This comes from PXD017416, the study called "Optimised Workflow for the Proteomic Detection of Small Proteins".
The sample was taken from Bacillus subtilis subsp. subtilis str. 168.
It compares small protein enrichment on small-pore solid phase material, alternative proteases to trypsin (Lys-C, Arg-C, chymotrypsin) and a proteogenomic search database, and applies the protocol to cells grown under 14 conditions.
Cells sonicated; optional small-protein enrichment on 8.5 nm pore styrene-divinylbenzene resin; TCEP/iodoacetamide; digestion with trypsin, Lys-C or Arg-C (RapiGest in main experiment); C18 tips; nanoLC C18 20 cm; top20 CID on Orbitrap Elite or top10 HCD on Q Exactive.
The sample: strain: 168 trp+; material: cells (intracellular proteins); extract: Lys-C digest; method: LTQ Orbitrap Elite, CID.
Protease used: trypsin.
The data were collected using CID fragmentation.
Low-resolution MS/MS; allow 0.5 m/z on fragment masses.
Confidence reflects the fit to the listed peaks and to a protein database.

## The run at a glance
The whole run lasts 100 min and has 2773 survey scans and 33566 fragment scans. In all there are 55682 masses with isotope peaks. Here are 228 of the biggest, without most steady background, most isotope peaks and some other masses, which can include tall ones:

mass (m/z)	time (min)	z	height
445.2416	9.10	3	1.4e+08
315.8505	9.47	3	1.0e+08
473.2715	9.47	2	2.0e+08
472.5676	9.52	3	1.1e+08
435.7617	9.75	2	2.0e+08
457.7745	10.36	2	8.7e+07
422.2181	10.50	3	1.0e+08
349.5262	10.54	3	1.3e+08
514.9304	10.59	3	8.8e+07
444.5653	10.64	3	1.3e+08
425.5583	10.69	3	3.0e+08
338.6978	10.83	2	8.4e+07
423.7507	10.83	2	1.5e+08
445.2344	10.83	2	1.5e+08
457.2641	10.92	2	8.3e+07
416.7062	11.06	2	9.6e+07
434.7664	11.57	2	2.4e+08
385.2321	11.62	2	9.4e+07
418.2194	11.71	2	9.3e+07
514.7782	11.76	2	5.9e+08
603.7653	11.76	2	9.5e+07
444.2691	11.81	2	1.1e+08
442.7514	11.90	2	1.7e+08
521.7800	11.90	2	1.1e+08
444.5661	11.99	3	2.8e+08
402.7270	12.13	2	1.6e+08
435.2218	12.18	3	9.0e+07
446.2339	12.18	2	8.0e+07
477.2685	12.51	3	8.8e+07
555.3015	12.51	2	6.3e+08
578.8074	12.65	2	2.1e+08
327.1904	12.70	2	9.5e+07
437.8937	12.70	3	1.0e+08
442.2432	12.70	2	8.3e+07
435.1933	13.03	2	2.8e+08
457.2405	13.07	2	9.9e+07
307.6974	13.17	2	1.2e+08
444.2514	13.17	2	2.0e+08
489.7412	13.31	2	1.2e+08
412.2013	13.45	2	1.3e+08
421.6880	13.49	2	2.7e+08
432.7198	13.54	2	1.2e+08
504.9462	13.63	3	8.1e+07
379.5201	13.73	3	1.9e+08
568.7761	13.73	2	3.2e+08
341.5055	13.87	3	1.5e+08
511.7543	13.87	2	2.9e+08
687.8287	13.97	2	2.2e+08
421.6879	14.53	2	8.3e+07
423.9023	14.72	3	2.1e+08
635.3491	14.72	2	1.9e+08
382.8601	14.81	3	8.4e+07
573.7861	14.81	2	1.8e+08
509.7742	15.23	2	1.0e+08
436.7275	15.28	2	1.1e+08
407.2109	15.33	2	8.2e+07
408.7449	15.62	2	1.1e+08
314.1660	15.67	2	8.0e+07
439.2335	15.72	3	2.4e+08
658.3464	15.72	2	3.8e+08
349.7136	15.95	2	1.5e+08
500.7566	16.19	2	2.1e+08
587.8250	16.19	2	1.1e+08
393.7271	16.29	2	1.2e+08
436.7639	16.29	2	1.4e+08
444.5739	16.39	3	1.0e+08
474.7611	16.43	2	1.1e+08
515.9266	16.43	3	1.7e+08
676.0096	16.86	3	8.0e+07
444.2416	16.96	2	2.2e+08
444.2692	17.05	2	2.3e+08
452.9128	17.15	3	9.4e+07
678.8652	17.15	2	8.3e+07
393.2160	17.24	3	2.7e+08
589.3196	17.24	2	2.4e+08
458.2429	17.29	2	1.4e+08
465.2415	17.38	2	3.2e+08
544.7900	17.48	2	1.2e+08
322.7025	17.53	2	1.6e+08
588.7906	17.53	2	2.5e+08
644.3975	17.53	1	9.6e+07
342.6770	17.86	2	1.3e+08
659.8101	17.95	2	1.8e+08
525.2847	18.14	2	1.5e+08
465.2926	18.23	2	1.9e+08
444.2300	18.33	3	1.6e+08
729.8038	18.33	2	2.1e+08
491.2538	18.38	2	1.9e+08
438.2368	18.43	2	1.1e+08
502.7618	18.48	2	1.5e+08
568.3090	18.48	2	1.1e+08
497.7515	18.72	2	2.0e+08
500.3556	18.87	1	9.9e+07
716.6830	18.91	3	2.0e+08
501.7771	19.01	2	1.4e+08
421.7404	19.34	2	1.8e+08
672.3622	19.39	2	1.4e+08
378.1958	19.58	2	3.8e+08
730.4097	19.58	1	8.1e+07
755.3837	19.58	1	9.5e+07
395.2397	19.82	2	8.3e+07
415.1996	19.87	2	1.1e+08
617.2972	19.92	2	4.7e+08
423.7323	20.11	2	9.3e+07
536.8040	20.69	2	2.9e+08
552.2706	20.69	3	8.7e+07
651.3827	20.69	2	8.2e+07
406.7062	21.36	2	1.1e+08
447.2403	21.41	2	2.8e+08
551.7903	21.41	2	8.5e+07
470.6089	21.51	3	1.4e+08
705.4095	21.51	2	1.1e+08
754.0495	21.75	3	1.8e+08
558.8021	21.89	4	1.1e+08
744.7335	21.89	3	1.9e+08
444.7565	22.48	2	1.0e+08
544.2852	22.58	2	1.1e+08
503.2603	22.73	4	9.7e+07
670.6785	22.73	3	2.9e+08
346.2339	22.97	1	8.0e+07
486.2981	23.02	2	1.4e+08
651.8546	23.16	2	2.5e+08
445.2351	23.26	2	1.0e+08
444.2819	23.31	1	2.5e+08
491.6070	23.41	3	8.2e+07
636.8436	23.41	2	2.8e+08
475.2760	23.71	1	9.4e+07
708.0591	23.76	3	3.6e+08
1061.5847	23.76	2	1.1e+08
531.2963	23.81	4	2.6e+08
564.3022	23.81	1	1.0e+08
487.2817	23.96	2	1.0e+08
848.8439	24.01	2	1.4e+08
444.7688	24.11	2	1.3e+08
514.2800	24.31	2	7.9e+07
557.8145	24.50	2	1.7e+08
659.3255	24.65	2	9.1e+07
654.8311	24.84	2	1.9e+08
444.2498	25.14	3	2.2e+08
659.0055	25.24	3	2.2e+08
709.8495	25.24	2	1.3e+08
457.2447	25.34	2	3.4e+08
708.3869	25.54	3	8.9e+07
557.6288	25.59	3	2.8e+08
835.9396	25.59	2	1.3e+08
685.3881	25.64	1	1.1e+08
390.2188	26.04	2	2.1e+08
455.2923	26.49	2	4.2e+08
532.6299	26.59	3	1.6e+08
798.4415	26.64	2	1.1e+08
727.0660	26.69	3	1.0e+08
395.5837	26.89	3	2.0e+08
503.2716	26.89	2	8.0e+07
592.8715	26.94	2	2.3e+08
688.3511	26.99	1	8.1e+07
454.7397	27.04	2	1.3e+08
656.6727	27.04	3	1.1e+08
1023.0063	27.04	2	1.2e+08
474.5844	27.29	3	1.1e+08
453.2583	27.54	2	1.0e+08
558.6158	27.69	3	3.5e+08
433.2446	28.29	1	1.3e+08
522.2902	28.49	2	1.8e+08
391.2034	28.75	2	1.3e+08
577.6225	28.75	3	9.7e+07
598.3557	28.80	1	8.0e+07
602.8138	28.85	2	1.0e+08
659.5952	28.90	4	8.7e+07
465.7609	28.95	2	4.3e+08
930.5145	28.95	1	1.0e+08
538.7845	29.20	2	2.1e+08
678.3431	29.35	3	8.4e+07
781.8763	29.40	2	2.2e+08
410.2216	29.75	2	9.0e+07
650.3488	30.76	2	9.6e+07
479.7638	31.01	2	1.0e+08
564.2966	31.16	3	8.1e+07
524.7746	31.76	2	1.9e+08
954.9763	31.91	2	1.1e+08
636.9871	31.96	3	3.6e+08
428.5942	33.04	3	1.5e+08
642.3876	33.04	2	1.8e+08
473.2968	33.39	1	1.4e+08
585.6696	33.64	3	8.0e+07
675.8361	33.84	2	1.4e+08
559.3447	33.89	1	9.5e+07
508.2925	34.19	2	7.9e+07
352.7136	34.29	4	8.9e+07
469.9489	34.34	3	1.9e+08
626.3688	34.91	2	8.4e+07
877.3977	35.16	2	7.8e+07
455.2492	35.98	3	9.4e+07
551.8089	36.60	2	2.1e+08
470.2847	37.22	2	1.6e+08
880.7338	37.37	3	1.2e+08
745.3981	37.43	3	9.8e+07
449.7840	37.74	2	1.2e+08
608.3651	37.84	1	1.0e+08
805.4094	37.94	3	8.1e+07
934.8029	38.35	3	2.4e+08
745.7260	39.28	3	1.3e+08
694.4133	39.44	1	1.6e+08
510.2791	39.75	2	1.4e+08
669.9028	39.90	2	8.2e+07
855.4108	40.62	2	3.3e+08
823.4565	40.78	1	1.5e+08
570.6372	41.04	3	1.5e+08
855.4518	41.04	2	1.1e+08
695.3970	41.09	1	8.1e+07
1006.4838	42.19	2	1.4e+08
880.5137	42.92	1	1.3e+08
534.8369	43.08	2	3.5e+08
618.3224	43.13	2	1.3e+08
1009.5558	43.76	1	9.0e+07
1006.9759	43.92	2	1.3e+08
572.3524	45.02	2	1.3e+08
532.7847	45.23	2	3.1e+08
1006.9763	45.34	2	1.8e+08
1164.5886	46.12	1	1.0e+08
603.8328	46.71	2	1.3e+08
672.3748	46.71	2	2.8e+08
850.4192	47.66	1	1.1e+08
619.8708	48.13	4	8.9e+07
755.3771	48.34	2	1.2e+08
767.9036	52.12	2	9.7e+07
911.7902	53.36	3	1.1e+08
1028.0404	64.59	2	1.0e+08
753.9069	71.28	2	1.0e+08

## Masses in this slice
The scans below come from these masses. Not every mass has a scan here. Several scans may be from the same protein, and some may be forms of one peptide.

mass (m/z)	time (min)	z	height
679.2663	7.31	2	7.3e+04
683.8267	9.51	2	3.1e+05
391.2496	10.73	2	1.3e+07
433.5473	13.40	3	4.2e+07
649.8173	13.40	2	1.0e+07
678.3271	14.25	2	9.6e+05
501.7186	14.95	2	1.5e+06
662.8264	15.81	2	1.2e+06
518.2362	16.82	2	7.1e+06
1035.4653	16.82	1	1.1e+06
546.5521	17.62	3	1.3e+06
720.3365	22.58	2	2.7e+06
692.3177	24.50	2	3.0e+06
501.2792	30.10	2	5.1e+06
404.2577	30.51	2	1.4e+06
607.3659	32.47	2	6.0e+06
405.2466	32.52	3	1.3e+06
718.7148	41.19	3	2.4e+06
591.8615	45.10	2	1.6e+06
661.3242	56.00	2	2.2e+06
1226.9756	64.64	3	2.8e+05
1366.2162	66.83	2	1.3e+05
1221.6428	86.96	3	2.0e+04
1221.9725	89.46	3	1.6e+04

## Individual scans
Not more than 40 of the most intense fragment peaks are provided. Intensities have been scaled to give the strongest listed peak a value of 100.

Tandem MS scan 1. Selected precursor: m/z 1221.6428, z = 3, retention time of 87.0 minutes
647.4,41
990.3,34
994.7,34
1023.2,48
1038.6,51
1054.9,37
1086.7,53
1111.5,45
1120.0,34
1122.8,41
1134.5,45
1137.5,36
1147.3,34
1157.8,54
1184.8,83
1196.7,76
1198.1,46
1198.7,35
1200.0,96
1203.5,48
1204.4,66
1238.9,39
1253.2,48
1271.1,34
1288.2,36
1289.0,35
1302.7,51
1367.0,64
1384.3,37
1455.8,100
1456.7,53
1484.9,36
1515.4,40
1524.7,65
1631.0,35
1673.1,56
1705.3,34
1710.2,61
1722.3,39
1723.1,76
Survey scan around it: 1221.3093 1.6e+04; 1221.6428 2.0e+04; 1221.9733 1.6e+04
Assignments: 1054.9 [b18^2] | 1086.7 [y11] | 1111.5 [b19^2] | 1157.8 [y12] | 1196.7 [b21^2] | 1198.1 [y23^2] | 1253.2 [b22^2] | 1367.0 [b25^2] | 1524.7 [b28^2] | 1723.1 [b32^2]
Ranking:
#1 MLFFVDTANIDEIREANELGILAGVTTNPSLVAK via the M+1 peak: highly likely, 85%
#2 none of these: less likely, 15%

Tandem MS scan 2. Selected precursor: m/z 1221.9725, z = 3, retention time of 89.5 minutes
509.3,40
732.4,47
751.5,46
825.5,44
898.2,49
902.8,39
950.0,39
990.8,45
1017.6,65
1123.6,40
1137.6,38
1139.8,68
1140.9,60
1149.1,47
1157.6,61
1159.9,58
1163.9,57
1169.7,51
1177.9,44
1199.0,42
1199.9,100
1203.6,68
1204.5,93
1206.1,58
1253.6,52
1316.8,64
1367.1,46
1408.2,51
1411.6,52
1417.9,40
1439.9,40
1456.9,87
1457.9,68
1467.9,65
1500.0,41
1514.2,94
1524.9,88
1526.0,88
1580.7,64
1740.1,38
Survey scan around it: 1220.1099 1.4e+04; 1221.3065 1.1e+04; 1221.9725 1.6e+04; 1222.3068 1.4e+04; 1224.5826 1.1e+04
Assignments: none made
Ranking: not identified

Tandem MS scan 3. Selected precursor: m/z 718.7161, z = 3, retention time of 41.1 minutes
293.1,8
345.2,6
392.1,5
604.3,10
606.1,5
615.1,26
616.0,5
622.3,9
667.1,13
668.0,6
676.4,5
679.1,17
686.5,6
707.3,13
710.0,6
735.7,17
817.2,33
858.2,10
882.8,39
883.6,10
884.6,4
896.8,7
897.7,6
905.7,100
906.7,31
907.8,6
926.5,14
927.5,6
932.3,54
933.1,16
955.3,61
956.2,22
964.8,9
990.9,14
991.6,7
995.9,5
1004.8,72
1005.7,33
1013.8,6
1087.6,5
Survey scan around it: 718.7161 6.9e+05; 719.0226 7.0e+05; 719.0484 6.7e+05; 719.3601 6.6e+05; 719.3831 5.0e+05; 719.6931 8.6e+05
Assignments: 345.2 [y3] | 604.3 [b15^3] | 615.1 [y10^2] | 667.1 [y17^3 or b11-H2O^2] | 676.4 [b11^2] | 858.2 [y14^2] | 905.7 [b15^2] | 926.5 [b8] | 927.5 [b8 isotope] | 955.3 [b16^2] | 964.8 [y16^2] | 1004.8 [b17^2]
Ranking:
#1 [+26.0157]-EANVSFHDRLREITDVVK: less likely, 35%
#2 none of these: more likely than not, 65%

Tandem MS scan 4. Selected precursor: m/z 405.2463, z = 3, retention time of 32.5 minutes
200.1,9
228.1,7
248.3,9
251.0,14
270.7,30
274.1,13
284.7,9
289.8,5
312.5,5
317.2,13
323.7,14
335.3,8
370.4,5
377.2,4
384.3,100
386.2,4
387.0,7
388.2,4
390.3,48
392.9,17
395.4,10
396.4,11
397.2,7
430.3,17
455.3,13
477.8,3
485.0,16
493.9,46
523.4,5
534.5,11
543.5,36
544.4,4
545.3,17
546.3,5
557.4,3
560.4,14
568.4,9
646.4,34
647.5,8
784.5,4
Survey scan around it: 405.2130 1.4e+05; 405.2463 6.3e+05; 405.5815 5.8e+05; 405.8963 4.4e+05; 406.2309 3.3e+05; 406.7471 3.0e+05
Assignments: 200.1 [a2] | 228.1 [b2] | 284.7 [b5^2] | 317.2 [y3] | 323.7 [y6^2] | 335.3 [b6^2] | 384.3 [b3] | 392.9 [b7^2] | 430.3 [y4] | 455.3 [b4] | 477.8 [b9^2] | 485.0 [y9-H2O^2] | 493.9 [y9^2] | 534.5 [b10^2 or y10-H2O^2] | 543.5 [y10^2] | 545.3 [y5] | 546.3 [y5 isotope] | 568.4 [b5] | 646.4 [y6] | 647.5 [y6 isotope] | 784.5 [b7]
Ranking:
#1 [+57.0215]-AVRALTDLGIK: highly likely, 85%
#2 none of these: less likely, 15%

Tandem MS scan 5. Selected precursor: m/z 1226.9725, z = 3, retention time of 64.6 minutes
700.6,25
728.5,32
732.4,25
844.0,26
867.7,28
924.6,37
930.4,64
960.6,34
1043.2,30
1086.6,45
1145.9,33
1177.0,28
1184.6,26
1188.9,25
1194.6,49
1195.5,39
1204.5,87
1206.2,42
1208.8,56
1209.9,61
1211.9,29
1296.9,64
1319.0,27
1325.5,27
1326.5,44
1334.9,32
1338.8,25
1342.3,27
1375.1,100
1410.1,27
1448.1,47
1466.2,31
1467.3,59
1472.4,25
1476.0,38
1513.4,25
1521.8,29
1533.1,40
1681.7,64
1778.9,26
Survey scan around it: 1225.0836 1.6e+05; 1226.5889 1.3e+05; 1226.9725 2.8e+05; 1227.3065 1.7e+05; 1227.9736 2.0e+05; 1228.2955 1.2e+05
Assignments: 728.5 [y7] | 930.4 [y9] | 1086.6 [y11] | 1325.5 [b24^2] | 1375.1 [b25^2] | 1467.3 [b27-H2O^2] | 1476.0 [b27^2] | 1513.4 [y29^2] | 1533.1 [b28^2] | 1681.7 [b31^2] | 1778.9 [y18-H2O]
Ranking:
#1 M[+15.9949]LFFVDTANIDEIR[+0.9840]EANELGILAGVTTNPSLVAK: less likely, 30%
#2 M[+15.9949]LFFVDTAN[+0.9840]IDEIREANELGILAGVTTNPSLVAK: less likely, 15%
#3 M[+15.9949]LFFVDTANIDEIREAN[+0.9840]ELGILAGVTTNPSLVAK: less likely, 5%
#4 none of these: about even, 50%

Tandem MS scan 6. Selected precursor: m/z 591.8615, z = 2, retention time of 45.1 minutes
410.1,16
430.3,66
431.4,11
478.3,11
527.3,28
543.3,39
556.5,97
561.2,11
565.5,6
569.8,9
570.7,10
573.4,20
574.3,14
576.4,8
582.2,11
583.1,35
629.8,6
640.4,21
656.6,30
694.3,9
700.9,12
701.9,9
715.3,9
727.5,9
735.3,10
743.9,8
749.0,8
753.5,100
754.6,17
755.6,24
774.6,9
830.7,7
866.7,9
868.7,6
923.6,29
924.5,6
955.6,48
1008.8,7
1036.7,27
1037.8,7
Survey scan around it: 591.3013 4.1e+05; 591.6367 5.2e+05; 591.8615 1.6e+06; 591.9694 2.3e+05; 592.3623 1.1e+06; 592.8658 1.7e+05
Compared with scan 4, the neutral mass is about 31.01 Da lighter. Shared peaks include that scan's y4 and y10^2. Moved by the same mass: that scan's b7 to 753.5.
Assignments: 430.3 [y4] | 431.4 [y4 isotope] | 543.3 [y10^2] | 583.1 [precursor-H2O^2] | 753.5 [b7] | 754.6 [b7 isotope] | 830.7 [y8] | 866.7 [b8] | 923.6 [b9] | 924.5 [b9 isotope] | 1008.8 [a10] | 1036.7 [b10] | 1037.8 [b10 isotope]
Ranking:
#1 [+26.0157]-AVRALTDLGIK: about even, 55%
#2 none of these: about even, 45%

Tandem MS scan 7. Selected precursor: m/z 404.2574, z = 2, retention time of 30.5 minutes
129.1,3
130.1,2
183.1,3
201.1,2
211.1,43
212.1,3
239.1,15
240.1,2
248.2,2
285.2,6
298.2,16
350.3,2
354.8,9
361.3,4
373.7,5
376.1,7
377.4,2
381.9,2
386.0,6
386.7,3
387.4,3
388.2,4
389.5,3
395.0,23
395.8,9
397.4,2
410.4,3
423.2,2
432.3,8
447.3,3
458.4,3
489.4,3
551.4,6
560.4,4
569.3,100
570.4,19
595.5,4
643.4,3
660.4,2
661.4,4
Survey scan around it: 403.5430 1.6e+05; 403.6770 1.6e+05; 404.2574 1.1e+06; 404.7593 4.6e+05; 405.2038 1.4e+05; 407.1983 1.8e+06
Assignments: 129.1 [y1-H2O] | 211.1 [a2] | 239.1 [b2] | 248.2 [y2] | 285.2 [y5^2] | 361.3 [y3] | 395.0 [precursor-H2O^2] | 432.3 [y4] | 447.3 [b4] | 560.4 [b5] | 569.3 [y5] | 570.4 [y5 isotope] | 643.4 [b6-H2O] | 661.4 [b6]
Ranking:
#1 [+26.0157]-VIHALTK: about even, 60%
#2 none of these: about even, 40%

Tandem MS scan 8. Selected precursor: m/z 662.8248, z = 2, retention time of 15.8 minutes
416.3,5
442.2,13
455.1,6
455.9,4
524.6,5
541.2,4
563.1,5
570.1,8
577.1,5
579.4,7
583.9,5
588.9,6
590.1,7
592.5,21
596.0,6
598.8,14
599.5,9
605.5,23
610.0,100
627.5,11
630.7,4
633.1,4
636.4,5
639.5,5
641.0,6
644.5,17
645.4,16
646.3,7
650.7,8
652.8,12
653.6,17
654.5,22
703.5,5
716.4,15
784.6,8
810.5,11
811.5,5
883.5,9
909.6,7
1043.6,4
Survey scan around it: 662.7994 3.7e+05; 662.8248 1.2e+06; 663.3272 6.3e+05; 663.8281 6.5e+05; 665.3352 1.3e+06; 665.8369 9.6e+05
Assignments: none made
Ranking: not identified

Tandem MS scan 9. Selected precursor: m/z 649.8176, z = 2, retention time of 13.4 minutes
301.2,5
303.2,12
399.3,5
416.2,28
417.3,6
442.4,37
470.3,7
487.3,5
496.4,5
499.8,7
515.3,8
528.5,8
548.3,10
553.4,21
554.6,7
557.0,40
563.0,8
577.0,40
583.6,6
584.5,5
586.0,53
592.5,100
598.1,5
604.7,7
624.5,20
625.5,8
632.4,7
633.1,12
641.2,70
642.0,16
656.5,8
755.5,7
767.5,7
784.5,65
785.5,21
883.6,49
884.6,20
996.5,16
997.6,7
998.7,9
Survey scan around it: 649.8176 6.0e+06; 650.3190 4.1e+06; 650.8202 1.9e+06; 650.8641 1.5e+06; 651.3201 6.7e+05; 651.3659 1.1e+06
Assignments: 301.2 [b3] | 303.2 [y2] | 416.2 [b4] | 417.3 [b4 isotope] | 442.4 [y7^2 or b8^2] | 487.3 [a5] | 499.8 [y8^2] | 515.3 [b5] | 553.4 [y4] | 554.6 [y4 isotope] | 557.0 [y9^2] | 577.0 [b10^2] | 592.5 [y10^2] | 624.5 [y5] | 625.5 [y5 isotope] | 641.2 [precursor-H2O^2] | 767.5 [y6-NH3] | 784.5 [y6] | 785.5 [y6 isotope] | 883.6 [y7] | 884.6 [y7 isotope] | 996.5 [b9] | 997.6 [b9 isotope] | 998.7 [y8]
Ranking:
#1 DANDVC[+57.0215]AHIRK: almost certain, 99%

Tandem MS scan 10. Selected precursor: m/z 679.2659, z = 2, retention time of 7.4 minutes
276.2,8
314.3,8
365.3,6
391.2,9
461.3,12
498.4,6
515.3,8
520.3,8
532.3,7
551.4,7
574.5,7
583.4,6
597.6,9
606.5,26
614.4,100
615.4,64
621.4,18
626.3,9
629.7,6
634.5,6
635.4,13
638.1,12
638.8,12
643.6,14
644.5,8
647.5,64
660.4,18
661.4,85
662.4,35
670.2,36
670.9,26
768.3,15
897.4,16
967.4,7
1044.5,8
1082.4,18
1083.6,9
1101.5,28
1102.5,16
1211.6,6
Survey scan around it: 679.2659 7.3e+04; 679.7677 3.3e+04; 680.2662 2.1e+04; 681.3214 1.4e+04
Assignments: 276.2 [y2] | 314.3 [b4] | 391.2 [y3] | 461.3 [b5] | 520.3 [y4] | 551.4 [y9^2] | 621.4 [y5] | 670.2 [precursor-H2O^2] | 768.3 [y6] | 897.4 [y7] | 967.4 [b9] | 1044.5 [y8] | 1082.4 [b10] | 1083.6 [b10 isotope] | 1101.5 [y9] | 1102.5 [y9 isotope]
Ranking:
#1 AGQGM[+15.9949]EM[+15.9949]TEDEK: almost certain, 99%

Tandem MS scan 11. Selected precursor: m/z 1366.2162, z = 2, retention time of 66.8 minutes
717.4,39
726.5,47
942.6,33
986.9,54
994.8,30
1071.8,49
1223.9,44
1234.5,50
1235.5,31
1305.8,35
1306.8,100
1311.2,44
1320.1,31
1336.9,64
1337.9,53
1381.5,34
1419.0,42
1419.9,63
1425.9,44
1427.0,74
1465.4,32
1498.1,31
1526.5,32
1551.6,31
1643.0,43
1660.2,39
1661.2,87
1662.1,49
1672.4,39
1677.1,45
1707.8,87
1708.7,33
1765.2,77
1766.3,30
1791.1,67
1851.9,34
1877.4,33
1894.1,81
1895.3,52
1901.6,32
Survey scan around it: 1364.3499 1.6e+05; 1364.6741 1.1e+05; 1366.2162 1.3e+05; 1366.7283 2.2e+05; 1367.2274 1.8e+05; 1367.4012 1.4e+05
Assignments: 942.6 [y9] | 1071.8 [y10] | 1305.8 [y12] | 1419.0 [y13] | 1427.0 [b15] | 1498.1 [b16] | 1661.2 [b17] | 1662.1 [b17 isotope]
Ranking:
#1 GLAGLSEEQ[+0.9840]VAASVIAYEPIWAIGTGK: less likely, 35%
#2 none of these: more likely than not, 65%

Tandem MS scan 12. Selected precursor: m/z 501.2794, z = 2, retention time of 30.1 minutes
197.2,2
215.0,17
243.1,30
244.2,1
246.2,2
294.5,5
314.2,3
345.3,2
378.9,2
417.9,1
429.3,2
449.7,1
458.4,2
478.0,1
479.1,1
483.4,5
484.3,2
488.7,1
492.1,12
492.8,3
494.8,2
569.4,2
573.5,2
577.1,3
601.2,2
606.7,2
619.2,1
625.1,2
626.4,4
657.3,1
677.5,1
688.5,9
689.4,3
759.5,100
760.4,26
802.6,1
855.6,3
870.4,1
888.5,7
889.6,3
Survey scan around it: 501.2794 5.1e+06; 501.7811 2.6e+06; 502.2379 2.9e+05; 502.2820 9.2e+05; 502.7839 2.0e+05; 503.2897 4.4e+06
Assignments: 215.0 [a2] | 243.1 [b2] | 246.2 [y2] | 314.2 [b3] | 458.4 [y4] | 492.1 [precursor-H2O^2] | 573.5 [y5] | 688.5 [y6] | 689.4 [y6 isotope] | 759.5 [y7] | 760.4 [y7 isotope] | 855.6 [b8] | 888.5 [y8] | 889.6 [y8 isotope]
Ranking:
#1 LEADDIVVK: almost certain, 99%

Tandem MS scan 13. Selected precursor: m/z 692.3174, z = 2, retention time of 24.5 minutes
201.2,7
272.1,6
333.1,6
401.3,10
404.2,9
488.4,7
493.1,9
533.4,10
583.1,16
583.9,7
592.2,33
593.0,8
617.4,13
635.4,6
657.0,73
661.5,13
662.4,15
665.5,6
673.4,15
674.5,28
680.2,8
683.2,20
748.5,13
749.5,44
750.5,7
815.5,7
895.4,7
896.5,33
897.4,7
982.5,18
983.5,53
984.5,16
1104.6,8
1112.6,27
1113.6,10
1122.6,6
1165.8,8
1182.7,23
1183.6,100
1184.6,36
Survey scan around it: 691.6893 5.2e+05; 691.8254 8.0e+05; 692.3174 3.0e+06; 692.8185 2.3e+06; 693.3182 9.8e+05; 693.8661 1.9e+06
Assignments: 201.2 [b2] | 272.1 [b3] | 333.1 [y3] | 401.3 [b4] | 404.2 [y4] | 488.4 [b5] | 533.4 [y5] | 592.2 [y11^2] | 617.4 [b6-H2O] | 635.4 [b6] | 662.4 [y6] | 683.2 [precursor-H2O^2] | 749.5 [y7] | 750.5 [y7 isotope] | 896.5 [y8] | 897.4 [y8 isotope] | 983.5 [y9] | 984.5 [y9 isotope] | 1104.6 [b11-H2O] | 1112.6 [y10] | 1113.6 [y10 isotope] | 1122.6 [b11] | 1183.6 [y11] | 1184.6 [y11 isotope]
Ranking:
#1 TVAESFSQ[+0.9840]EAADK: almost certain, 98%

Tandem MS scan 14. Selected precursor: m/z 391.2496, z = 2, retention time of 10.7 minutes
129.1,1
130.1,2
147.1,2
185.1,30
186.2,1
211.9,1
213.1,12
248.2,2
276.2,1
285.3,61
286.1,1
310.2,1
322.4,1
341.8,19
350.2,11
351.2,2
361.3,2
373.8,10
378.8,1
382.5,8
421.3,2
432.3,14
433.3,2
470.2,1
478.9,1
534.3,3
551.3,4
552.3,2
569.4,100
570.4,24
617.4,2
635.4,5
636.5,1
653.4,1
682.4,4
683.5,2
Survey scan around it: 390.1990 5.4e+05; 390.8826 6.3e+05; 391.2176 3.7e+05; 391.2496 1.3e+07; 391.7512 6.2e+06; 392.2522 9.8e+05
Assignments: 147.1 [y1] | 185.1 [a2] | 213.1 [b2] | 248.2 [y2] | 285.3 [y5^2] | 341.8 [y6^2] | 350.2 [b3] | 351.2 [b3 isotope] | 361.3 [y3] | 382.5 [precursor-H2O^2] | 432.3 [y4] | 433.3 [y4 isotope] | 534.3 [b5] | 551.3 [y5-H2O] | 569.4 [y5] | 570.4 [y5 isotope] | 635.4 [b6] | 636.5 [b6 isotope] | 682.4 [y6] | 683.5 [y6 isotope]
Ranking:
#1 VIHALTK: almost certain, 99%

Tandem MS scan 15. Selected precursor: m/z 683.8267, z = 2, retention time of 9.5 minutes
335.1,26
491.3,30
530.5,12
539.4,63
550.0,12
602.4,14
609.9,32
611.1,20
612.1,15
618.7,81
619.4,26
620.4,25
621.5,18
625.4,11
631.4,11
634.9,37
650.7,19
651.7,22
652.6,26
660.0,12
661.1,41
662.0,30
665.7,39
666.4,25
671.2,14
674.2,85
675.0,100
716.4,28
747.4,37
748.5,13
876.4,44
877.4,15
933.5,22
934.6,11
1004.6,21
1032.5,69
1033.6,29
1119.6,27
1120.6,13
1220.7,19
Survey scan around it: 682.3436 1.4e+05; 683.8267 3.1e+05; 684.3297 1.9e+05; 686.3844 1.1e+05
Assignments: 335.1 [y3] | 491.3 [y5] | 530.5 [y10-H2O^2 or b5-NH3] | 539.4 [y10^2] | 675.0 [precursor-H2O^2] | 747.4 [b7] | 748.5 [b7 isotope] | 876.4 [b8] | 877.4 [b8 isotope] | 933.5 [b9] | 934.6 [b9 isotope] | 1004.6 [a10] | 1032.5 [b10] | 1033.6 [b10 isotope] | 1119.6 [b11] | 1120.6 [b11 isotope] | 1220.7 [b12]
Ranking:
#1 SSDRTAEEGVSTK: almost certain, 99%

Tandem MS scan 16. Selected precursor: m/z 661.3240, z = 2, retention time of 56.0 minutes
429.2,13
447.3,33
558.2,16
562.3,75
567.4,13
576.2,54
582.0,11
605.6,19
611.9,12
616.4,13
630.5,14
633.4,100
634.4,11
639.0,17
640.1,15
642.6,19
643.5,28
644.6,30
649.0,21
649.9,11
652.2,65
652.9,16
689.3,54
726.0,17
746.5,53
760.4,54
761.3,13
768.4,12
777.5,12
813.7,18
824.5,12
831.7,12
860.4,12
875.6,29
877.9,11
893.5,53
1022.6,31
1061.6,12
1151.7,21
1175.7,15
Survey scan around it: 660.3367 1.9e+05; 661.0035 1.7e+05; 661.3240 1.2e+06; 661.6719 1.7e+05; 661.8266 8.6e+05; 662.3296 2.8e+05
Assignments: 429.2 [b4] | 447.3 [y3] | 558.2 [b5-H2O] | 562.3 [y4] | 576.2 [b5] | 616.4 [y5-NH3] | 633.4 [y5] | 634.4 [y5 isotope] | 652.2 [precursor-H2O^2] | 689.3 [b6] | 746.5 [y6] | 760.4 [b7] | 761.3 [b7 isotope] | 875.6 [b8 or y7-H2O] | 893.5 [y7] | 1022.6 [y8] | 1061.6 [b9] | 1151.7 [y9] | 1175.7 [b10]
Ranking:
#1 GIEQ[+0.9840]FLADWNK: almost certain, 99%

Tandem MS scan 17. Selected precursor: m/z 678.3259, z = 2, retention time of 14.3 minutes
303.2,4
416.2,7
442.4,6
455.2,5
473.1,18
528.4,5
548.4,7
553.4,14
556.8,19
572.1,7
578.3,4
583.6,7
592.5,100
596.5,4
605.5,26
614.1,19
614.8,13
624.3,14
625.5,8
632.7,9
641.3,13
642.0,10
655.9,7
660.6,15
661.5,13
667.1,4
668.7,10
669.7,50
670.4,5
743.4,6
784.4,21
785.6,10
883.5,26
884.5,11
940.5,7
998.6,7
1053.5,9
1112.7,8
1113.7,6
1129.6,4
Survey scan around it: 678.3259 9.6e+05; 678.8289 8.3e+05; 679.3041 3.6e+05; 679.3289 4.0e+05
Relative to scan 9, this peptide measures about 57.02 Da heavier. Shared peaks include that scan's y2, y4, y5, y6, y7, y8, y9^2 and y10^2. Moved by the same mass, divided by the ion's charge: that scan's b4 to 473.1, b5 to 572.1, b9 to 1053.5, b10^2 to 605.5.
Assignments: 303.2 [y2] | 416.2 [y3] | 442.4 [y7^2] | 455.2 [b4-H2O] | 473.1 [b4] | 553.4 [y4] | 556.8 [y9^2] | 572.1 [b5] | 592.5 [y10^2] | 605.5 [b10^2] | 624.3 [y5] | 669.7 [precursor-H2O^2] | 784.4 [y6] | 785.6 [y6 isotope] | 883.5 [y7] | 884.5 [y7 isotope] | 940.5 [b8] | 998.6 [y8] | 1053.5 [b9] | 1112.7 [y9] | 1113.7 [y9 isotope]
Ranking:
#1 [+57.0215]-DANDVC[+57.0215]AHIRK: more likely than not, 75%
#2 D[+57.0215]ANDVC[+57.0215]AHIRK: less likely, 10%

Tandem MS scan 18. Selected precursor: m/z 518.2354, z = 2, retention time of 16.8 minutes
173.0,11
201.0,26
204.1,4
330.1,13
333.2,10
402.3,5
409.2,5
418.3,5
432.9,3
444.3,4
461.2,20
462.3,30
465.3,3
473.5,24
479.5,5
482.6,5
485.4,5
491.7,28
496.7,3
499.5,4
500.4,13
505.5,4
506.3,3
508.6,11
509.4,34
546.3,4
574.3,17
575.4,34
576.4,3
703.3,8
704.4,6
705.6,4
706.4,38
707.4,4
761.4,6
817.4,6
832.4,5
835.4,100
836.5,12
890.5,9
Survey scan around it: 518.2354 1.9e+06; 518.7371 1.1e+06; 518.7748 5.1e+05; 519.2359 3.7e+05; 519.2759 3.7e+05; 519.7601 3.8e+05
Assignments: 173.0 [a2] | 201.0 [b2] | 204.1 [y2] | 330.1 [b3] | 333.2 [y3] | 409.2 [y7-H2O^2] | 418.3 [y7^2] | 444.3 [y4-H2O] | 461.2 [b4] | 462.3 [y4] | 509.4 [precursor-H2O^2] | 546.3 [a5] | 574.3 [b5] | 575.4 [y5] | 576.4 [y5 isotope] | 703.3 [b6] | 706.4 [y6] | 707.4 [y6 isotope] | 817.4 [y7-H2O] | 832.4 [b7] | 835.4 [y7] | 836.5 [y7 isotope]
Ranking:
#1 AEEMIEEGK: almost certain, 99%

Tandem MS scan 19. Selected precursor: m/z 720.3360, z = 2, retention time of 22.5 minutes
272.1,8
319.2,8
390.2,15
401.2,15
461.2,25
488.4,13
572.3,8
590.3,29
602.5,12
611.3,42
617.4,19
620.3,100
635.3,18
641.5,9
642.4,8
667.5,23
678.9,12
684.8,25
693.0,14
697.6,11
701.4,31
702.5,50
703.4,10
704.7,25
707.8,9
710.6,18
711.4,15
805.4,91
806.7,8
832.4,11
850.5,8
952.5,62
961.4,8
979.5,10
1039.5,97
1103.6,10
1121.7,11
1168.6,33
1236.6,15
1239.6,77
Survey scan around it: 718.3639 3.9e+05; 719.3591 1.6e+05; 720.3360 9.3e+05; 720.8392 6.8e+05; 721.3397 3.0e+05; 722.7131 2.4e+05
Compared with scan 13, the neutral mass is about 56.04 Da heavier. Shared peaks include scan 13's b3, b4, b5 and b6. Shifted by that mass: scan 13's y7 to 805.4, y8 to 952.5, y9 to 1039.5, y10 to 1168.6, y11 to 1239.6.
Assignments: 272.1 [b3] | 319.2 [y2] | 390.2 [y3] | 401.2 [b4] | 461.2 [y4] | 488.4 [b5] | 572.3 [y5-H2O] | 590.3 [y5] | 611.3 [y11-H2O^2] | 617.4 [b6-H2O] | 620.3 [y11^2] | 635.3 [b6] | 805.4 [y7] | 832.4 [b8-H2O] | 850.5 [b8] | 952.5 [y8] | 961.4 [b9-H2O] | 979.5 [b9] | 1039.5 [y9] | 1103.6 [b11-H2O] | 1121.7 [b11] | 1168.6 [y10] | 1239.6 [y11]
Ranking:
#1 TVAESFSQEAAD[+57.0215]K: about even, 60%
#2 TVAESFSQEAADK[+57.0215]: less likely, 15%
#3 none of these: less likely, 25%

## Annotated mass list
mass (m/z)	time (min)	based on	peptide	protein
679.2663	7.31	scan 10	AGQGM[+15.9949]EM[+15.9949]TEDEK	azoR1
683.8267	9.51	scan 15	SSDRTAEEGVSTK	azoR1
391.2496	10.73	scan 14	VIHALTK	tal
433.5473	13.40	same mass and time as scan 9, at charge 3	DANDVC[+57.0215]AHIRK	tpiA
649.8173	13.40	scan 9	DANDVC[+57.0215]AHIRK	tpiA
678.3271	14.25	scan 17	[+57.0215]-DANDVC[+57.0215]AHIRK (site uncertain)	tpiA
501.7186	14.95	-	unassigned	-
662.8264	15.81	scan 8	unassigned	-
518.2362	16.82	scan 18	AEEMIEEGK	tal
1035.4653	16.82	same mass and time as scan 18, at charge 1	AEEMIEEGK	tal
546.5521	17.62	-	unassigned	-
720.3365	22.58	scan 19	TVAESFSQEAAD[+57.0215]K (uncertain)	tpiA, if the peptide is right
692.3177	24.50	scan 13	TVAESFSQ[+0.9840]EAADK	tpiA
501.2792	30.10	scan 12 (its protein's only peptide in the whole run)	LEADDIVVK	ydcP (rests on one peptide)
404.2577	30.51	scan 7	[+26.0157]-VIHALTK (uncertain)	tal, if the peptide is right
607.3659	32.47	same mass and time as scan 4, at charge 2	[+57.0215]-AVRALTDLGIK	tal
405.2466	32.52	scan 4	[+57.0215]-AVRALTDLGIK	tal
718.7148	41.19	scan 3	[+26.0157]-EANVSFHDRLREITDVVK (only a guess)	tal, if the peptide is right
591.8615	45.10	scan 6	[+26.0157]-AVRALTDLGIK (uncertain)	tal, if the peptide is right
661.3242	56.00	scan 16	GIEQ[+0.9840]FLADWNK	tal
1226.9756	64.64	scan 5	M[+15.9949]LFFVDTANIDEIR[+0.9840]EANELGILAGVTTNPSLVAK (only a guess)	tal, if the peptide is right
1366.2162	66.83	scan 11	GLAGLSEEQ[+0.9840]VAASVIAYEPIWAIGTGK (only a guess)	tpiA, if the peptide is right
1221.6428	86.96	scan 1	MLFFVDTANIDEIREANELGILAGVTTNPSLVAK via the M+1 peak	tal
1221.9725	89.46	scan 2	unassigned	-

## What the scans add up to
- Scans 1, 4, 14, 16 and 18: 5 peptides of Transaldolase (tal, P19669). These scans cover residues 1-34, 64-72, 94-104, 189-195 and 202-212 of its 212 residues. Scans 3, 5, 6 and 7 may belong here too.
- Scans 9, 13 and 17: 2 peptides of Triosephosphate isomerase (tpiA, P27876). These scans cover residues 182-205 of its 253 residues. Scans 11 and 19 may belong here too.
- Scans 10 and 15: 2 peptides of FMN-dependent NADH:quinone oxidoreductase 1 (azoR1, O35022). These scans cover residues 9-21 and 63-74 of its 208 residues.